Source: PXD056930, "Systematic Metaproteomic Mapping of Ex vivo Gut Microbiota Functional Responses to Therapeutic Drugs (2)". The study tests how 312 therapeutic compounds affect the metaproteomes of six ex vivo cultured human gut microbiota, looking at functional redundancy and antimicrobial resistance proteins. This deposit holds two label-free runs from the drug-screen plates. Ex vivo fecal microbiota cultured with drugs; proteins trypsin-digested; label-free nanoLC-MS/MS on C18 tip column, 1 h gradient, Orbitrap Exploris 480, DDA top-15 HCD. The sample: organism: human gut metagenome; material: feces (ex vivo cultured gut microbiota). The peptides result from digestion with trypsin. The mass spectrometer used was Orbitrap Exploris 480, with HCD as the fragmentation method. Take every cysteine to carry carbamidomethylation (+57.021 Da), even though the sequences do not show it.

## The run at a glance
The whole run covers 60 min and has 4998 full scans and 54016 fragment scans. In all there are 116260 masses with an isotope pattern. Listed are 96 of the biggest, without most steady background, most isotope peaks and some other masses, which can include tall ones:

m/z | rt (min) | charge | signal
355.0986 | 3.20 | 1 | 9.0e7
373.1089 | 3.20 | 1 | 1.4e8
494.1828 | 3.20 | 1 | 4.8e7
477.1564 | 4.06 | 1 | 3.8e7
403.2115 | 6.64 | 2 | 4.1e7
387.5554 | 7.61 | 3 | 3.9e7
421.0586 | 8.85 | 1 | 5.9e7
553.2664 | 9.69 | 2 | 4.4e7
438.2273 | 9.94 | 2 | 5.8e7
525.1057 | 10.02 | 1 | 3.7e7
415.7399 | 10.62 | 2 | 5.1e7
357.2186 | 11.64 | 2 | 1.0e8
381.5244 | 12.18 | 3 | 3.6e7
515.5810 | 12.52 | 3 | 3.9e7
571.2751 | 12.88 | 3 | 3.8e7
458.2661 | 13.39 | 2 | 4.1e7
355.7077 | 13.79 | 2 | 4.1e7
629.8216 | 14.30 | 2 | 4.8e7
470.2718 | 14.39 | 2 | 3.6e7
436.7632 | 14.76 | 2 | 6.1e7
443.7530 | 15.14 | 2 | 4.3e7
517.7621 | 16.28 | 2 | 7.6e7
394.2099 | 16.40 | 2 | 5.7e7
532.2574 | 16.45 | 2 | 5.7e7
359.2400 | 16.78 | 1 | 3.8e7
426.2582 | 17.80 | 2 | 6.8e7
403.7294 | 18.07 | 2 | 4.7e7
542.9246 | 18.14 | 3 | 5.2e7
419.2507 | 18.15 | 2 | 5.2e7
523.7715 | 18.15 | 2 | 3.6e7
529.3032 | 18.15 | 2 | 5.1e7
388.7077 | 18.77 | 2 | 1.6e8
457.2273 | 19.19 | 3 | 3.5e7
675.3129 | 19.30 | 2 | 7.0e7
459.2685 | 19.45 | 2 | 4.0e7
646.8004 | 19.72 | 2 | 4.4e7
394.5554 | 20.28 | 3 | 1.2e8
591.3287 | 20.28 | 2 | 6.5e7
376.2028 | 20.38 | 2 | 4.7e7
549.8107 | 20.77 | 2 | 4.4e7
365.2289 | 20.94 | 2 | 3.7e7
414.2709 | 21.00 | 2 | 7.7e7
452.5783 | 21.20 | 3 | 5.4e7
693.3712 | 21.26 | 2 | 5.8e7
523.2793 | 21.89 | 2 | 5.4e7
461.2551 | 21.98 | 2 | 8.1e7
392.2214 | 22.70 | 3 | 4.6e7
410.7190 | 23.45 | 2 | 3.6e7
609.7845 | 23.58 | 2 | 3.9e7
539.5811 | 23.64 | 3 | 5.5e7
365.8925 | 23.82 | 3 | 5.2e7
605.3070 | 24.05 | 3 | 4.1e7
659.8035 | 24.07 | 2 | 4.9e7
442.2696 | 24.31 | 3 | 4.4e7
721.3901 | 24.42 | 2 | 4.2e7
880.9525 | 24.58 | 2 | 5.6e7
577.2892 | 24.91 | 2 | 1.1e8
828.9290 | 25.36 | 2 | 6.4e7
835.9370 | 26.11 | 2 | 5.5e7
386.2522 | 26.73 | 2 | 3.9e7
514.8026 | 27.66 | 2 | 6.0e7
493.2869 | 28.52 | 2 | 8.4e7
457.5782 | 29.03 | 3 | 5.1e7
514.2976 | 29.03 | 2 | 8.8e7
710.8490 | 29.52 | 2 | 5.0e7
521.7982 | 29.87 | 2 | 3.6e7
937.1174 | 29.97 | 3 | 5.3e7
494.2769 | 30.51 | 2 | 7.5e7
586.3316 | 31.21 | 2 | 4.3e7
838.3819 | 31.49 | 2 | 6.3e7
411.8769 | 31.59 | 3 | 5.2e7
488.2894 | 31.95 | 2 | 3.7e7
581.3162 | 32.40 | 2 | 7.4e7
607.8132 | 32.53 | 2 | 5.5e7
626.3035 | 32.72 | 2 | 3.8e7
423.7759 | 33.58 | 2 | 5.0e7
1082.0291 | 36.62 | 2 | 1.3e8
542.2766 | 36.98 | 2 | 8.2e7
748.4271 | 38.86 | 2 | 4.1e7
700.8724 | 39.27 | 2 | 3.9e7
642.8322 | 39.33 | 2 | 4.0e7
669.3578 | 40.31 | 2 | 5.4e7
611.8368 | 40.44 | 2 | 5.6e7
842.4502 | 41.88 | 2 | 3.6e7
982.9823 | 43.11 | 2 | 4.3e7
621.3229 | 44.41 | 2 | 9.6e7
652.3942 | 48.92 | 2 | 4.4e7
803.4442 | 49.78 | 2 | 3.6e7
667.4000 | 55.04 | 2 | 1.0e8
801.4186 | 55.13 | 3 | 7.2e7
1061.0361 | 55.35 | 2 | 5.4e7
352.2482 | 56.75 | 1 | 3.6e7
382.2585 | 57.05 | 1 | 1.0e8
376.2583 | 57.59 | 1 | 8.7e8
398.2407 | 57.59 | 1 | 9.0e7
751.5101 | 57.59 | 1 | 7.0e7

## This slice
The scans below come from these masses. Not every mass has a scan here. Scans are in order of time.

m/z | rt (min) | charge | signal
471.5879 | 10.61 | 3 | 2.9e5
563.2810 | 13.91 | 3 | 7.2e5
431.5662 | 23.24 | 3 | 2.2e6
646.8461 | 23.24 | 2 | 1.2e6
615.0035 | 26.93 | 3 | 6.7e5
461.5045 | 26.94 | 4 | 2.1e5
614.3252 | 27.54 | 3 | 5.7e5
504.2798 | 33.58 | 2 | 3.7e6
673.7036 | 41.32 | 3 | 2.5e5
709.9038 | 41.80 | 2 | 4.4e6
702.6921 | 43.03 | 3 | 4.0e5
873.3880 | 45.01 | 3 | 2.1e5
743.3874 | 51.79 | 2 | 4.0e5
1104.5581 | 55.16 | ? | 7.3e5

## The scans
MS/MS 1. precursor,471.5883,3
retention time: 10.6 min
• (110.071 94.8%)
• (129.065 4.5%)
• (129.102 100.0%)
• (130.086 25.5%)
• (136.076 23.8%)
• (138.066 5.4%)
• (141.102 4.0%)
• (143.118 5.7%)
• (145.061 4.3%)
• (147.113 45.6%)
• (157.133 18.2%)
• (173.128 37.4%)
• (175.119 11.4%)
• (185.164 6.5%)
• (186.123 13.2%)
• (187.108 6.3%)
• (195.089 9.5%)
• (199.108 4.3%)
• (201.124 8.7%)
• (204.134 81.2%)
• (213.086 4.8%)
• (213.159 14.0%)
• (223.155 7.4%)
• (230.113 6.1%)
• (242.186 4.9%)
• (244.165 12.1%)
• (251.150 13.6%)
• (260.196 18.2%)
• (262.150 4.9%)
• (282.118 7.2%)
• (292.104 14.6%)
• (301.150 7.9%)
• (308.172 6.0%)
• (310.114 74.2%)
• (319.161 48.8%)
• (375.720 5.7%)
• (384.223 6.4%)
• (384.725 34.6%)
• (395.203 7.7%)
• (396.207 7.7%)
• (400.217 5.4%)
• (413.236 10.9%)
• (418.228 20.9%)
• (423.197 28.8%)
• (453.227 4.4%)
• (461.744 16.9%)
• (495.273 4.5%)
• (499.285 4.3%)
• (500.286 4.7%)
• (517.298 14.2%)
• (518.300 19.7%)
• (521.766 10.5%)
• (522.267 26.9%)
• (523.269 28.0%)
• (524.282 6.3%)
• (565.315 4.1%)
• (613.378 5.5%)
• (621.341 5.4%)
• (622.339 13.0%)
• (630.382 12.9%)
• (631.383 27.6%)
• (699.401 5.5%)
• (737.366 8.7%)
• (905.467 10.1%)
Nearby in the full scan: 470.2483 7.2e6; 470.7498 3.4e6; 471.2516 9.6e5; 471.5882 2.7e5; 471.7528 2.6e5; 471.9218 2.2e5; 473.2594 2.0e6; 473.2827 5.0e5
Match: TVAVHSTADRDLK (strong, 90%)
Fragment matches: 147.113 -> y1 | 260.196 -> y2 | 905.467 -> y8 | 521.766 -> y9(2+) | 201.124 -> b2 | 129.102 -> y1-H2O | 130.086 -> y1-NH3 | 242.186 -> y2-H2O | 173.128 -> a2 | 244.165 -> a3 | 308.172 -> int AVH | 395.203 -> int AVHS | 110.071 -> imm. H

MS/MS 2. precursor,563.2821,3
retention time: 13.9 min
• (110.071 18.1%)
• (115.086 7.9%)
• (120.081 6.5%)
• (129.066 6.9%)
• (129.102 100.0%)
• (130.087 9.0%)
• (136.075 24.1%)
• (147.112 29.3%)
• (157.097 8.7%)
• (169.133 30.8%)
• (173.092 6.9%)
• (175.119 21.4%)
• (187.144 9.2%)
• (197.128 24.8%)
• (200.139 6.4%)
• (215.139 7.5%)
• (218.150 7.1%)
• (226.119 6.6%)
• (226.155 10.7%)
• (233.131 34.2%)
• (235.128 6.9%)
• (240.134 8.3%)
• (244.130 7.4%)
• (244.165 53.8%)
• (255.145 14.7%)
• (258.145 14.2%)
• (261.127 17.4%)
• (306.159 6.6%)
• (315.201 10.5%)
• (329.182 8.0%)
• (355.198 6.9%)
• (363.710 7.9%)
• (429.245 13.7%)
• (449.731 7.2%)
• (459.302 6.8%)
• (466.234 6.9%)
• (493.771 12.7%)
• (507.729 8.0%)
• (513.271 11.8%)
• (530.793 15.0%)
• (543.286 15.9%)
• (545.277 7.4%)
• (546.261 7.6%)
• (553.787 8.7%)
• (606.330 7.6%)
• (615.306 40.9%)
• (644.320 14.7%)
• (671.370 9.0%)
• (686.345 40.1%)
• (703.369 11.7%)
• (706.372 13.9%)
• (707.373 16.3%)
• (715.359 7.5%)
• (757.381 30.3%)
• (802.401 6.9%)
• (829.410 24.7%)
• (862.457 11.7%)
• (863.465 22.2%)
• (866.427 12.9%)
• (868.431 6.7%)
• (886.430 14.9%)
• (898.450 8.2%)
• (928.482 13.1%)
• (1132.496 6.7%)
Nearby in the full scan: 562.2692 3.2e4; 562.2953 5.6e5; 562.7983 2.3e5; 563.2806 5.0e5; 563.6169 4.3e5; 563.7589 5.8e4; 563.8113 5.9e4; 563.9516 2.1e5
Match: KAEKVDMEAAGENAPK (very strong, 99%)
Fragment matches: 147.112 -> y1 | 244.165 -> y2 | 315.201 -> y3 | 429.245 -> y4 | 615.306 -> y6 | 686.345 -> y7 | 757.381 -> y8 | 886.430 -> y9 | 1132.496 -> y11 | 200.139 -> b2 | 329.182 -> b3 | 671.370 -> b6 | 802.401 -> b7 | 466.234 -> b8(2+) | 129.102 -> y1-H2O | 130.087 -> y1-NH3 | 226.155 -> y2-H2O

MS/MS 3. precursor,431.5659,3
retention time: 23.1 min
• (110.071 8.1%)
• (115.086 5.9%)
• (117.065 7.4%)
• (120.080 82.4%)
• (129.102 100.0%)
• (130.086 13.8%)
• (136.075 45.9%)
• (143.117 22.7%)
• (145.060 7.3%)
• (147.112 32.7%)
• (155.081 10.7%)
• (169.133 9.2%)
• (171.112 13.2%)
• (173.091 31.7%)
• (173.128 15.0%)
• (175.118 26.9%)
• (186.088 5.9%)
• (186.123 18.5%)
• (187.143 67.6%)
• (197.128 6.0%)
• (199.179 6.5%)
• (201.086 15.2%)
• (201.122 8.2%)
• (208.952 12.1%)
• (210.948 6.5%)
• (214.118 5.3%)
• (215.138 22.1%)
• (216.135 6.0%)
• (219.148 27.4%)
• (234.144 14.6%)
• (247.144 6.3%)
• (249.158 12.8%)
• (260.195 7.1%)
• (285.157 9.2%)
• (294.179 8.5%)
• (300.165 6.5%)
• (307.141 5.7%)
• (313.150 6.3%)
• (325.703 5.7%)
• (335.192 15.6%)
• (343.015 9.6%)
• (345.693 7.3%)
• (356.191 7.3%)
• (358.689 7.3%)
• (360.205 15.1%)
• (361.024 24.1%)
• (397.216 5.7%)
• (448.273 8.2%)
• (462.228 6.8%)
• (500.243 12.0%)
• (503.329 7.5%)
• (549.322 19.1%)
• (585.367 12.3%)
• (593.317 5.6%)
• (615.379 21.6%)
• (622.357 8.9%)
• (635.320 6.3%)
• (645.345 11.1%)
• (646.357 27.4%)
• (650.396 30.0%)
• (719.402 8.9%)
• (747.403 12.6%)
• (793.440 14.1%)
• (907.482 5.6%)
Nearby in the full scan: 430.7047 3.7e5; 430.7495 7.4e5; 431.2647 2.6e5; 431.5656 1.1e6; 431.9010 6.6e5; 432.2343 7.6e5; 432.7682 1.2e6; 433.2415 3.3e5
Match: AEGKNPFTLTSK (very strong, 99%)
Fragment matches: 147.112 -> y1 | 234.144 -> y2 | 335.192 -> y3 | 448.273 -> y4 | 549.322 -> y5 | 793.440 -> y7 | 907.482 -> y8 | 201.086 -> b2 | 500.243 -> b5 | 129.102 -> y1-H2O | 130.086 -> y1-NH3 | 216.135 -> y2-H2O | 173.091 -> a2 | 300.165 -> int GKN | 397.216 -> int GKNP | 120.080 -> imm. F

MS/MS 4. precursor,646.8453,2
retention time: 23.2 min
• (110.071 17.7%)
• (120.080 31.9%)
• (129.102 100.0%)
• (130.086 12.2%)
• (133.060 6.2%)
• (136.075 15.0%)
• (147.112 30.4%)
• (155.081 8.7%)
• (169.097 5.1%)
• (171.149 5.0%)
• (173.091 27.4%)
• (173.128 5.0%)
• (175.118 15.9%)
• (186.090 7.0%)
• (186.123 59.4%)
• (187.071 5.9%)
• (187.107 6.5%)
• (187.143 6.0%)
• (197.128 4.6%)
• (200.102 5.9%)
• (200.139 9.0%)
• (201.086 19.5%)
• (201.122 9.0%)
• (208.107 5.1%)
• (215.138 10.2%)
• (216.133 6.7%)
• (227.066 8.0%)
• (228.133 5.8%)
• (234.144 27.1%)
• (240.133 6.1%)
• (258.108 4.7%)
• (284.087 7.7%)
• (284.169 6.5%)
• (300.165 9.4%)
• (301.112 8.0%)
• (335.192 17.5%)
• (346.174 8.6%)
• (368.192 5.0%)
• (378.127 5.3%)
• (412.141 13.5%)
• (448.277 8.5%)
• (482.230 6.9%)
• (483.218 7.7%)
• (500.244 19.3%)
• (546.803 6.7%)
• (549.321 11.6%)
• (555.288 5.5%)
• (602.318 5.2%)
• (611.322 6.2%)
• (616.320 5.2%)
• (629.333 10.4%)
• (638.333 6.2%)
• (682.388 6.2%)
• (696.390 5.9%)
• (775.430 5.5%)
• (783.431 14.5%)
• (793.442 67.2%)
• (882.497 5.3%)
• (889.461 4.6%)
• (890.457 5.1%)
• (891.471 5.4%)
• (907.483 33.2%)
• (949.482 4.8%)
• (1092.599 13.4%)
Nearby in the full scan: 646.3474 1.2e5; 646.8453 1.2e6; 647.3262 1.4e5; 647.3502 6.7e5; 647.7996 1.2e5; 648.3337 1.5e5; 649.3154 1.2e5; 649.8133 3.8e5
The same neutral mass as scan 3, in a different charge state and at about the same time. Recurring here: scan 3's b5, y1, y2, y3, y4, y5, y7 and y8.
Match: AEGKNPFTLTSK (very strong, 99%)
Fragment matches: 147.112 -> y1 | 234.144 -> y2 | 335.192 -> y3 | 448.277 -> y4 | 549.321 -> y5 | 696.390 -> y6 | 793.442 -> y7 | 907.483 -> y8 | 1092.599 -> y10 | 546.803 -> y10(2+) | 611.322 -> y11(2+) | 201.086 -> b2 | 258.108 -> b3 | 500.244 -> b5 | 129.102 -> y1-H2O | 130.086 -> y1-NH3 | 216.133 -> y2-H2O | 775.430 -> y7-H2O | 890.457 -> y8-NH3 | 602.318 -> y11-H2O(2+) | 368.192 -> b4-H2O | 482.230 -> b5-H2O | 483.218 -> b5-NH3 | 173.091 -> a2 | 638.333 -> precursor-NH3(2+) | 186.123 -> int GK | 187.071 -> int EG | 187.143 -> int TL-CO | 197.128 -> int TL-H2O | 215.138 -> int TL | 300.165 -> int GKN | 346.174 -> int PFT | 120.080 -> imm. F

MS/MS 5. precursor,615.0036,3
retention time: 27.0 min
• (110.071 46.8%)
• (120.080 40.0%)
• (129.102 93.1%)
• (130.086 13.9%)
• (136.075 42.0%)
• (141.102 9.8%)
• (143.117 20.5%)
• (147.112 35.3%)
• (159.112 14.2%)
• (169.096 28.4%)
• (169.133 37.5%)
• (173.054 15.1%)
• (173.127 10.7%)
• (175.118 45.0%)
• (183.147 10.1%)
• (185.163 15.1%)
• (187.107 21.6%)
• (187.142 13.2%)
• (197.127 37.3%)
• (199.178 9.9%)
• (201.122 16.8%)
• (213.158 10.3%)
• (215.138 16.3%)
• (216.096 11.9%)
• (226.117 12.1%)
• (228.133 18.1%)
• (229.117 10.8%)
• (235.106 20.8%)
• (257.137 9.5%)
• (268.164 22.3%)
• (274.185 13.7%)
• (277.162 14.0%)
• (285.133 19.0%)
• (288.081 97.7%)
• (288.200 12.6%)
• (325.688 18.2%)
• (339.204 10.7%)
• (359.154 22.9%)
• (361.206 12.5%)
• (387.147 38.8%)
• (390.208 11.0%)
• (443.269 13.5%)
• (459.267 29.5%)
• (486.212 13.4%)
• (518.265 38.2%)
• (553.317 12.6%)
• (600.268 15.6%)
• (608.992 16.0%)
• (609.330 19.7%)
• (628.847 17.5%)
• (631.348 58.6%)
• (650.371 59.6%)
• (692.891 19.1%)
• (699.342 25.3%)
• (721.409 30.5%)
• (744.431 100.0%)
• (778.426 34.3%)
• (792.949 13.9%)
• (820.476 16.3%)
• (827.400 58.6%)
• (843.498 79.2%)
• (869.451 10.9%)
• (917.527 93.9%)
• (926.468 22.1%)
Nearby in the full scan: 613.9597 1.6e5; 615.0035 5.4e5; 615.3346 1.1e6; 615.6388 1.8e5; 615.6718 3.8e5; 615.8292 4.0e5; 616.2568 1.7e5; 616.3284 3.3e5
Match: HFVSEVAGVPVAPHAAVR (very strong, 99%)
Fragment matches: 175.118 -> y1 | 274.185 -> y2 | 553.317 -> y5 | 277.162 -> y5(2+) | 650.371 -> y6 | 325.688 -> y6(2+) | 721.409 -> y7 | 361.206 -> y7(2+) | 820.476 -> y8 | 917.527 -> y9 | 459.267 -> y9(2+) | 285.133 -> b2 | 600.268 -> b5 | 699.342 -> b6 | 827.400 -> b8 | 926.468 -> b9 | 257.137 -> a2 | 608.992 -> precursor-H2O(3+) | 609.330 -> precursor-NH3(3+) | 228.133 -> int VAG | 268.164 -> int PVA | 110.071 -> imm. H | 120.080 -> imm. F

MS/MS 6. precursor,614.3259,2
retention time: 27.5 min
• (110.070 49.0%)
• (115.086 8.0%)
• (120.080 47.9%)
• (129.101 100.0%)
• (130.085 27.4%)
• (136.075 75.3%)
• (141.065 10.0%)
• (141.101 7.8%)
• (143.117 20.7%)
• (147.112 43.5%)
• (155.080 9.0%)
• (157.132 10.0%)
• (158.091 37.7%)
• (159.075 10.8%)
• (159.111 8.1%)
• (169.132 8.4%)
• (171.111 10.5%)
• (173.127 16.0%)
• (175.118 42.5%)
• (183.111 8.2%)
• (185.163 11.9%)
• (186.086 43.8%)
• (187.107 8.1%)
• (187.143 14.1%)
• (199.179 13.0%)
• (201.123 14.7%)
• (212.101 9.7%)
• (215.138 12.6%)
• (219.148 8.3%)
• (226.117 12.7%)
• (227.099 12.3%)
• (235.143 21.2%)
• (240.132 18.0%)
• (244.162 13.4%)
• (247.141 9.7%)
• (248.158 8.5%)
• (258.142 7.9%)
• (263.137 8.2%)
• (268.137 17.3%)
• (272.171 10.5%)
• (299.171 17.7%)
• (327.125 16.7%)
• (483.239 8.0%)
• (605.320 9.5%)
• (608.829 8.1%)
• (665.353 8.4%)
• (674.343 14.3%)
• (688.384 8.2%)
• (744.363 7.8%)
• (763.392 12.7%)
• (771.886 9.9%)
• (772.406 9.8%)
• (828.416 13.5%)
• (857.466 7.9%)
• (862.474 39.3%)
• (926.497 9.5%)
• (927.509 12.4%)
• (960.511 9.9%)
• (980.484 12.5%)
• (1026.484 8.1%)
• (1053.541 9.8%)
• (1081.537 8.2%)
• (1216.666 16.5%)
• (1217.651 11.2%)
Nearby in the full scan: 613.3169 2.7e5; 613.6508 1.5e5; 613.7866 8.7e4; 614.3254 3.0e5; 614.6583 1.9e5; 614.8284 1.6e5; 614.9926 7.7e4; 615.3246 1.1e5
Match: no peptide assigned

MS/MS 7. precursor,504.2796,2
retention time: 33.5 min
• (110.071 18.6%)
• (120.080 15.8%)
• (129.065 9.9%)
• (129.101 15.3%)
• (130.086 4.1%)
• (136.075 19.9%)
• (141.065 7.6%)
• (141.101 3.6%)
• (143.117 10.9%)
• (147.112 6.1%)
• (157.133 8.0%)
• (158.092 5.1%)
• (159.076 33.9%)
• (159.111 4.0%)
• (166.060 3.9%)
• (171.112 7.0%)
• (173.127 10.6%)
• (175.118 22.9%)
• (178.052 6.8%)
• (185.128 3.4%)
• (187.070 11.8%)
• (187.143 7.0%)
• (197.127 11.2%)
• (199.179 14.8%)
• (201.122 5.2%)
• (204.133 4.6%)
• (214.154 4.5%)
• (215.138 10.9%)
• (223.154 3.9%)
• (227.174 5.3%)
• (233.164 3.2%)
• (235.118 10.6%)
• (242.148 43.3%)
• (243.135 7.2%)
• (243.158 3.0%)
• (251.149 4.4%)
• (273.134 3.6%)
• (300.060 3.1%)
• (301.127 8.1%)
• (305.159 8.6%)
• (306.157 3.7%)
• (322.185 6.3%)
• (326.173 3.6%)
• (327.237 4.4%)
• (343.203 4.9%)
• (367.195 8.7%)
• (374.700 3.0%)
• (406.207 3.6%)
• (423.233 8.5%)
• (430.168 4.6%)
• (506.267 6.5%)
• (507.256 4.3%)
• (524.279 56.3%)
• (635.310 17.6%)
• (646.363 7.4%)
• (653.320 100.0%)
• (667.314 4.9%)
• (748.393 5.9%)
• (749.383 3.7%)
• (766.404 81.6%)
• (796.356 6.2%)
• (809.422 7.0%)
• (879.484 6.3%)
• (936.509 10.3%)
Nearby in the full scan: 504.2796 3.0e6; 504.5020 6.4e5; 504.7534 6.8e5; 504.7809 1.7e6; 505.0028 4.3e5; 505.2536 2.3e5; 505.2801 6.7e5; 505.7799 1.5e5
Match: AGLLETTFR (very strong, 99%)
Fragment matches: 175.118 -> y1 | 322.185 -> y2 | 423.233 -> y3 | 524.279 -> y4 | 653.320 -> y5 | 766.404 -> y6 | 879.484 -> y7 | 936.509 -> y8 | 129.065 -> b2 | 242.148 -> b3 | 158.092 -> y1-NH3 | 305.159 -> y2-NH3 | 406.207 -> y3-NH3 | 506.267 -> y4-H2O | 507.256 -> y4-NH3 | 635.310 -> y5-H2O | 748.393 -> y6-H2O | 749.383 -> y6-NH3 | 374.700 -> y6-H2O(2+) | 214.154 -> a3 | 143.117 -> int GL-CO | 171.112 -> int GL | 199.179 -> int LL-CO | 215.138 -> int LE-CO | 227.174 -> int LL | 243.135 -> int LE | 120.080 -> imm. F

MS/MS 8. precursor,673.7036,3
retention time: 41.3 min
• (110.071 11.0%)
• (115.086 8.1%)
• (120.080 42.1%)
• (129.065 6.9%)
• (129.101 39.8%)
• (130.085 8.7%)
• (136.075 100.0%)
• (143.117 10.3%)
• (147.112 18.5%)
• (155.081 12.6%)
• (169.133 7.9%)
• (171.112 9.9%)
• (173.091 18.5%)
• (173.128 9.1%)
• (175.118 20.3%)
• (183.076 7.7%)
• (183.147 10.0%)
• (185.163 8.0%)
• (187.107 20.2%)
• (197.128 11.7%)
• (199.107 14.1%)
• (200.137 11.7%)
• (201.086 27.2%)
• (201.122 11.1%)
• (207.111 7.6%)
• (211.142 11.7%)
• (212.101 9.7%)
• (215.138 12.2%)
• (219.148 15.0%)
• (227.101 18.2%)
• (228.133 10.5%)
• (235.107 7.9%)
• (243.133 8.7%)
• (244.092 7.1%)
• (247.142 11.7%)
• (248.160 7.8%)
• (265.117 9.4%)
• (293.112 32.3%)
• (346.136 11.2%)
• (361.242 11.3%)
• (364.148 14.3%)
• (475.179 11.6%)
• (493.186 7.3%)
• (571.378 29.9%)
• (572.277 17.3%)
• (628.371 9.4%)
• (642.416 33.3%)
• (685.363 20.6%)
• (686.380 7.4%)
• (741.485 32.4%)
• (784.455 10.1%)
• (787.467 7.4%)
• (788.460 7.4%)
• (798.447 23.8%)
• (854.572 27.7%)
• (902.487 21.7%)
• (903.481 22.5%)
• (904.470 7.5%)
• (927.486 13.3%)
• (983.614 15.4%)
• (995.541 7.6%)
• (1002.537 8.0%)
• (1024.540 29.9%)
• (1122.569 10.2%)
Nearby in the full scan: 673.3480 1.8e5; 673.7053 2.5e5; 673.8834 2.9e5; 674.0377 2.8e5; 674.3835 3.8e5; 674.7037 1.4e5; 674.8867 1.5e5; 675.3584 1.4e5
Match: VSVKDVVGPNPELIYAYR (very strong, 99%)
Fragment matches: 175.118 -> y1 | 572.277 -> y4 | 685.363 -> y5 | 798.447 -> y6 | 927.486 -> y7 | 1024.540 -> y8 | 187.107 -> b2 | 628.371 -> b6 | 784.455 -> b8 | 995.541 -> b10 | 136.075 -> imm. Y
Likely interfering peptide: EAYELVAPILTK [z=2] - 147.112 -> y1 | 201.086 -> b2 | 248.160 -> y2 | 361.242 -> y3 | 364.148 -> b3 | 571.378 -> y5 | 642.416 -> y6 | 741.485 -> y7 | 854.572 -> y8 | 983.614 -> y9

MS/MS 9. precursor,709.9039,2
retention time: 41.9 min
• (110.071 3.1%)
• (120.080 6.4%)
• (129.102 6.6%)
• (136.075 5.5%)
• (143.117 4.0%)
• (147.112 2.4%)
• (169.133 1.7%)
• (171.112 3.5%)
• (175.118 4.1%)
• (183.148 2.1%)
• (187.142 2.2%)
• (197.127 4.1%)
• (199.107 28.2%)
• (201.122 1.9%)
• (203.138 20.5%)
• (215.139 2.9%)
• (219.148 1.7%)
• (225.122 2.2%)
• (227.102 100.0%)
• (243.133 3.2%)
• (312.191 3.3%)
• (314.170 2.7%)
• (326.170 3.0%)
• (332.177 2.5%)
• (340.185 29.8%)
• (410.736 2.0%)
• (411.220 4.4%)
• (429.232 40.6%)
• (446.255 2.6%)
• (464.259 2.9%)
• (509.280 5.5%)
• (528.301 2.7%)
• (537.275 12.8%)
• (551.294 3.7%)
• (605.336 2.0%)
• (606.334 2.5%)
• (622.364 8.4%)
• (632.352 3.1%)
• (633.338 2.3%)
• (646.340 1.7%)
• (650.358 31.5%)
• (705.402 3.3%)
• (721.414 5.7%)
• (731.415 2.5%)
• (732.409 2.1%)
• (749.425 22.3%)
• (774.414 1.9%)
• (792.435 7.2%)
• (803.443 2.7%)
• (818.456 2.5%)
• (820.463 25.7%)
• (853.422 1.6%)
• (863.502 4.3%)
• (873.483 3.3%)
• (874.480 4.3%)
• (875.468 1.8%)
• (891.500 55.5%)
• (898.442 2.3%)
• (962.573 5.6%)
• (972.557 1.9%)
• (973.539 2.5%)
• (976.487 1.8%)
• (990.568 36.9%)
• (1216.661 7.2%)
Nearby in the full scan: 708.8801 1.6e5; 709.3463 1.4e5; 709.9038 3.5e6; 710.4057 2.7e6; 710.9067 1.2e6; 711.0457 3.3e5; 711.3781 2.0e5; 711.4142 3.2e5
Match: VSVNHLVAAVPELA (very strong, 99%)
Fragment matches: 203.138 -> y2 | 332.177 -> y3 | 429.232 -> y4 | 528.301 -> y5 | 537.275 -> b5 | 650.358 -> b6 | 749.425 -> b7 | 820.463 -> b8 | 410.736 -> b8(2+) | 891.500 -> b9 | 446.255 -> b9(2+) | 990.568 -> b10 | 1216.661 -> b12 | 314.170 -> y3-H2O | 411.220 -> y4-H2O | 632.352 -> b6-H2O | 633.338 -> b6-NH3 | 731.415 -> b7-H2O | 803.443 -> b8-NH3 | 873.483 -> b9-H2O | 874.480 -> b9-NH3 | 972.557 -> b10-H2O | 973.539 -> b10-NH3 | 509.280 -> a5 | 622.364 -> a6 | 863.502 -> a9 | 962.573 -> a10 | 143.117 -> int VA-CO | 169.133 -> int VP-CO | 171.112 -> int VA | 197.127 -> int VP | 199.107 -> int PE-CO | 215.139 -> int EL-CO | 225.122 -> int EL-H2O | 227.102 -> int PE | 243.133 -> int EL | 326.170 -> int VPE | 340.185 -> int PEL | 464.259 -> int VNHL | 110.071 -> imm. H

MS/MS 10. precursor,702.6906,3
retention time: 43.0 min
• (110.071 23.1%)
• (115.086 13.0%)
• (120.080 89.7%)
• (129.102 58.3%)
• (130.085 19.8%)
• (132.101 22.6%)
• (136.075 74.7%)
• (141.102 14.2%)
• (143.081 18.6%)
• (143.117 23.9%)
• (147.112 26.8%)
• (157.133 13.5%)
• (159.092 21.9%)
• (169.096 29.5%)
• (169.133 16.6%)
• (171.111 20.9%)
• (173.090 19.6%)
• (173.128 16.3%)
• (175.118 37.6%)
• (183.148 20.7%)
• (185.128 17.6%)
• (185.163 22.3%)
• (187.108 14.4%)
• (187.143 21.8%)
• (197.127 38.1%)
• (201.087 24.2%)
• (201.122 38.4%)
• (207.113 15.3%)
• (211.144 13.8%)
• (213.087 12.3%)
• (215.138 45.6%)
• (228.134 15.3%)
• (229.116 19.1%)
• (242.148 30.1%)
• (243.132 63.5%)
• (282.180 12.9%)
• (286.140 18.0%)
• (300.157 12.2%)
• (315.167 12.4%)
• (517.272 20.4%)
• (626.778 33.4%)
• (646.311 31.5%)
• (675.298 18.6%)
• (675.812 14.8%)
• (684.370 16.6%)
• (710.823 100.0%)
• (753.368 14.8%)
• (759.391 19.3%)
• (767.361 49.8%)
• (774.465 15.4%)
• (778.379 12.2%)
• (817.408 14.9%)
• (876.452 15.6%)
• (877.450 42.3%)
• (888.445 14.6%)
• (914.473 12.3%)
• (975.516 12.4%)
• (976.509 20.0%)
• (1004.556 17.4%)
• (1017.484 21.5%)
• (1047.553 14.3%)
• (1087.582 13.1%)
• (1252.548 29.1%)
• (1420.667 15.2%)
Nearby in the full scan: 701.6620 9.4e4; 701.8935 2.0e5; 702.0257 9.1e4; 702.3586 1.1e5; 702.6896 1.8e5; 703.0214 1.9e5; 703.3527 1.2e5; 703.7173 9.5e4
Match: YEAHHGVEITDPAIVAAAEL (moderate, 75%)
Fragment matches: 132.101 -> y1 | 1252.548 -> b11 | 626.778 -> b11(2+) | 675.298 -> b12(2+) | 710.823 -> b13(2+) | 767.361 -> b14(2+) | 243.132 -> y2-H2O | 242.148 -> int VAA | 282.180 -> int PAI | 286.140 -> int GVE | 110.071 -> imm. H | 136.075 -> imm. Y

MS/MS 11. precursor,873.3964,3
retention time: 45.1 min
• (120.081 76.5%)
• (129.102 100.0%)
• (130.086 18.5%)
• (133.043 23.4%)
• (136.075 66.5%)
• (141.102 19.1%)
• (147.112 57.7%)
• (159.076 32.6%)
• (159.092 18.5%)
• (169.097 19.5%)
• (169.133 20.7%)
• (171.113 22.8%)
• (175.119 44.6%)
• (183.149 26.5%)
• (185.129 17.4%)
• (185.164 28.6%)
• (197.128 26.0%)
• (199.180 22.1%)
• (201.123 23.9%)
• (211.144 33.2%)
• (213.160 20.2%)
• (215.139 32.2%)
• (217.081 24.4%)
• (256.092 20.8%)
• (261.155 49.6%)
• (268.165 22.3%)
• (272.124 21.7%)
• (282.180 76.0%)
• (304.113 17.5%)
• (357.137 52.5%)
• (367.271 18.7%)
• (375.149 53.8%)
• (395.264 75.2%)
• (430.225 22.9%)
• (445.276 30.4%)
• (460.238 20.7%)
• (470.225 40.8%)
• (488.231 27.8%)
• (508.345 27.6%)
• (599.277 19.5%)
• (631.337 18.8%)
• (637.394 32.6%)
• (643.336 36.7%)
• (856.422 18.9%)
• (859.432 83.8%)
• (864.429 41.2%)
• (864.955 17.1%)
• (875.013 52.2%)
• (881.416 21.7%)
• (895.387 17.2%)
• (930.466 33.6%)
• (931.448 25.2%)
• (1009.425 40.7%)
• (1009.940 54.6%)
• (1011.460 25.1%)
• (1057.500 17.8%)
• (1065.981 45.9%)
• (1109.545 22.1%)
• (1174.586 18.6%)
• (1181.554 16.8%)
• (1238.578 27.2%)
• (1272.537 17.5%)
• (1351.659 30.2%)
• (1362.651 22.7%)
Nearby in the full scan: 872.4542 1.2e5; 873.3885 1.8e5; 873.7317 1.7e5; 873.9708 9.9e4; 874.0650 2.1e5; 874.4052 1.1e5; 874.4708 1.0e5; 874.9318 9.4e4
Match: no reliable match

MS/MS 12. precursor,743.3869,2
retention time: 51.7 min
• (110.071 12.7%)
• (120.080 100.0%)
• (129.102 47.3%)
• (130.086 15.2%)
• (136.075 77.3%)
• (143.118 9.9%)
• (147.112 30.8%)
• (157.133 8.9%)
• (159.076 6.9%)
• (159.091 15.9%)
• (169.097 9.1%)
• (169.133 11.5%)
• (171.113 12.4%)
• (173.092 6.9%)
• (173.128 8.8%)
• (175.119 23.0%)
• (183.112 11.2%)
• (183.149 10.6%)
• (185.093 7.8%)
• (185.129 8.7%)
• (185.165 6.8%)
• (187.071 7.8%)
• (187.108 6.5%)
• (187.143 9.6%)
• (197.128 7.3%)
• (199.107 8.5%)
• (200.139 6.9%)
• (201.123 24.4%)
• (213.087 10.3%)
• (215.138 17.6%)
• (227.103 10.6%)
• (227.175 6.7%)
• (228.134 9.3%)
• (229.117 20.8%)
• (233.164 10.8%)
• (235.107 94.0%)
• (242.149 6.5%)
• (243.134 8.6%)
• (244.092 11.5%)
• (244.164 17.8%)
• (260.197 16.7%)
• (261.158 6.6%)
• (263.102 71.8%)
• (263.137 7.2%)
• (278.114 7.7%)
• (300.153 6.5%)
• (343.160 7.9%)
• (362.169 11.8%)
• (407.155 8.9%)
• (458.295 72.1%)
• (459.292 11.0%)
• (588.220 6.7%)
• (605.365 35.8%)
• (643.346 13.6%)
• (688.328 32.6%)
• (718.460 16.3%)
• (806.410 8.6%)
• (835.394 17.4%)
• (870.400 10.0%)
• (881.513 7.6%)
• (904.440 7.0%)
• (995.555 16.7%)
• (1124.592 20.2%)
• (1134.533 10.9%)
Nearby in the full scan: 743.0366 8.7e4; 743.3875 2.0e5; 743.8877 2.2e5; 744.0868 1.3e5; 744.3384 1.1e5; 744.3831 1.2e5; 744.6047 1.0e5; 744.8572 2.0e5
Match: DFVENYIFPTLK (very strong, 99%)
Fragment matches: 147.112 -> y1 | 260.197 -> y2 | 458.295 -> y4 | 605.365 -> y5 | 881.513 -> y7 | 995.555 -> y8 | 1124.592 -> y9 | 263.102 -> b2 | 362.169 -> b3 | 129.102 -> y1-H2O | 130.086 -> y1-NH3 | 588.220 -> b5-NH3 | 235.107 -> a2 | 171.113 -> int PT-CO | 187.143 -> int TL-CO | 197.128 -> int TL-H2O | 199.107 -> int PT | 201.123 -> int VE-CO | 215.138 -> int TL | 229.117 -> int VE | 233.164 -> int IF-CO | 244.092 -> int EN | 261.158 -> int IF | 278.114 -> int NY | 343.160 -> int VEN | 407.155 -> int ENY | 120.080 -> imm. F | 136.075 -> imm. Y

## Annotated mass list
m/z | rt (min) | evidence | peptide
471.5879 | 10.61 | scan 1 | TVAVHSTADRDLK
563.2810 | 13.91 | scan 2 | KAEKVDMEAAGENAPK
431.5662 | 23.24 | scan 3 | AEGKNPFTLTSK
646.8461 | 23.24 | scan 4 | AEGKNPFTLTSK
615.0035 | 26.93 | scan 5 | HFVSEVAGVPVAPHAAVR
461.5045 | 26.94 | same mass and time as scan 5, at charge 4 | HFVSEVAGVPVAPHAAVR
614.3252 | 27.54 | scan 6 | unassigned
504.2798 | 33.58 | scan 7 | AGLLETTFR
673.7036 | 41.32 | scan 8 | VSVKDVVGPNPELIYAYR
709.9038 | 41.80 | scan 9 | VSVNHLVAAVPELA
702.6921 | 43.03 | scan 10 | YEAHHGVEITDPAIVAAAEL (uncertain)
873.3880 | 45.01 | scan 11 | unassigned
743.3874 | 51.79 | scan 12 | DFVENYIFPTLK
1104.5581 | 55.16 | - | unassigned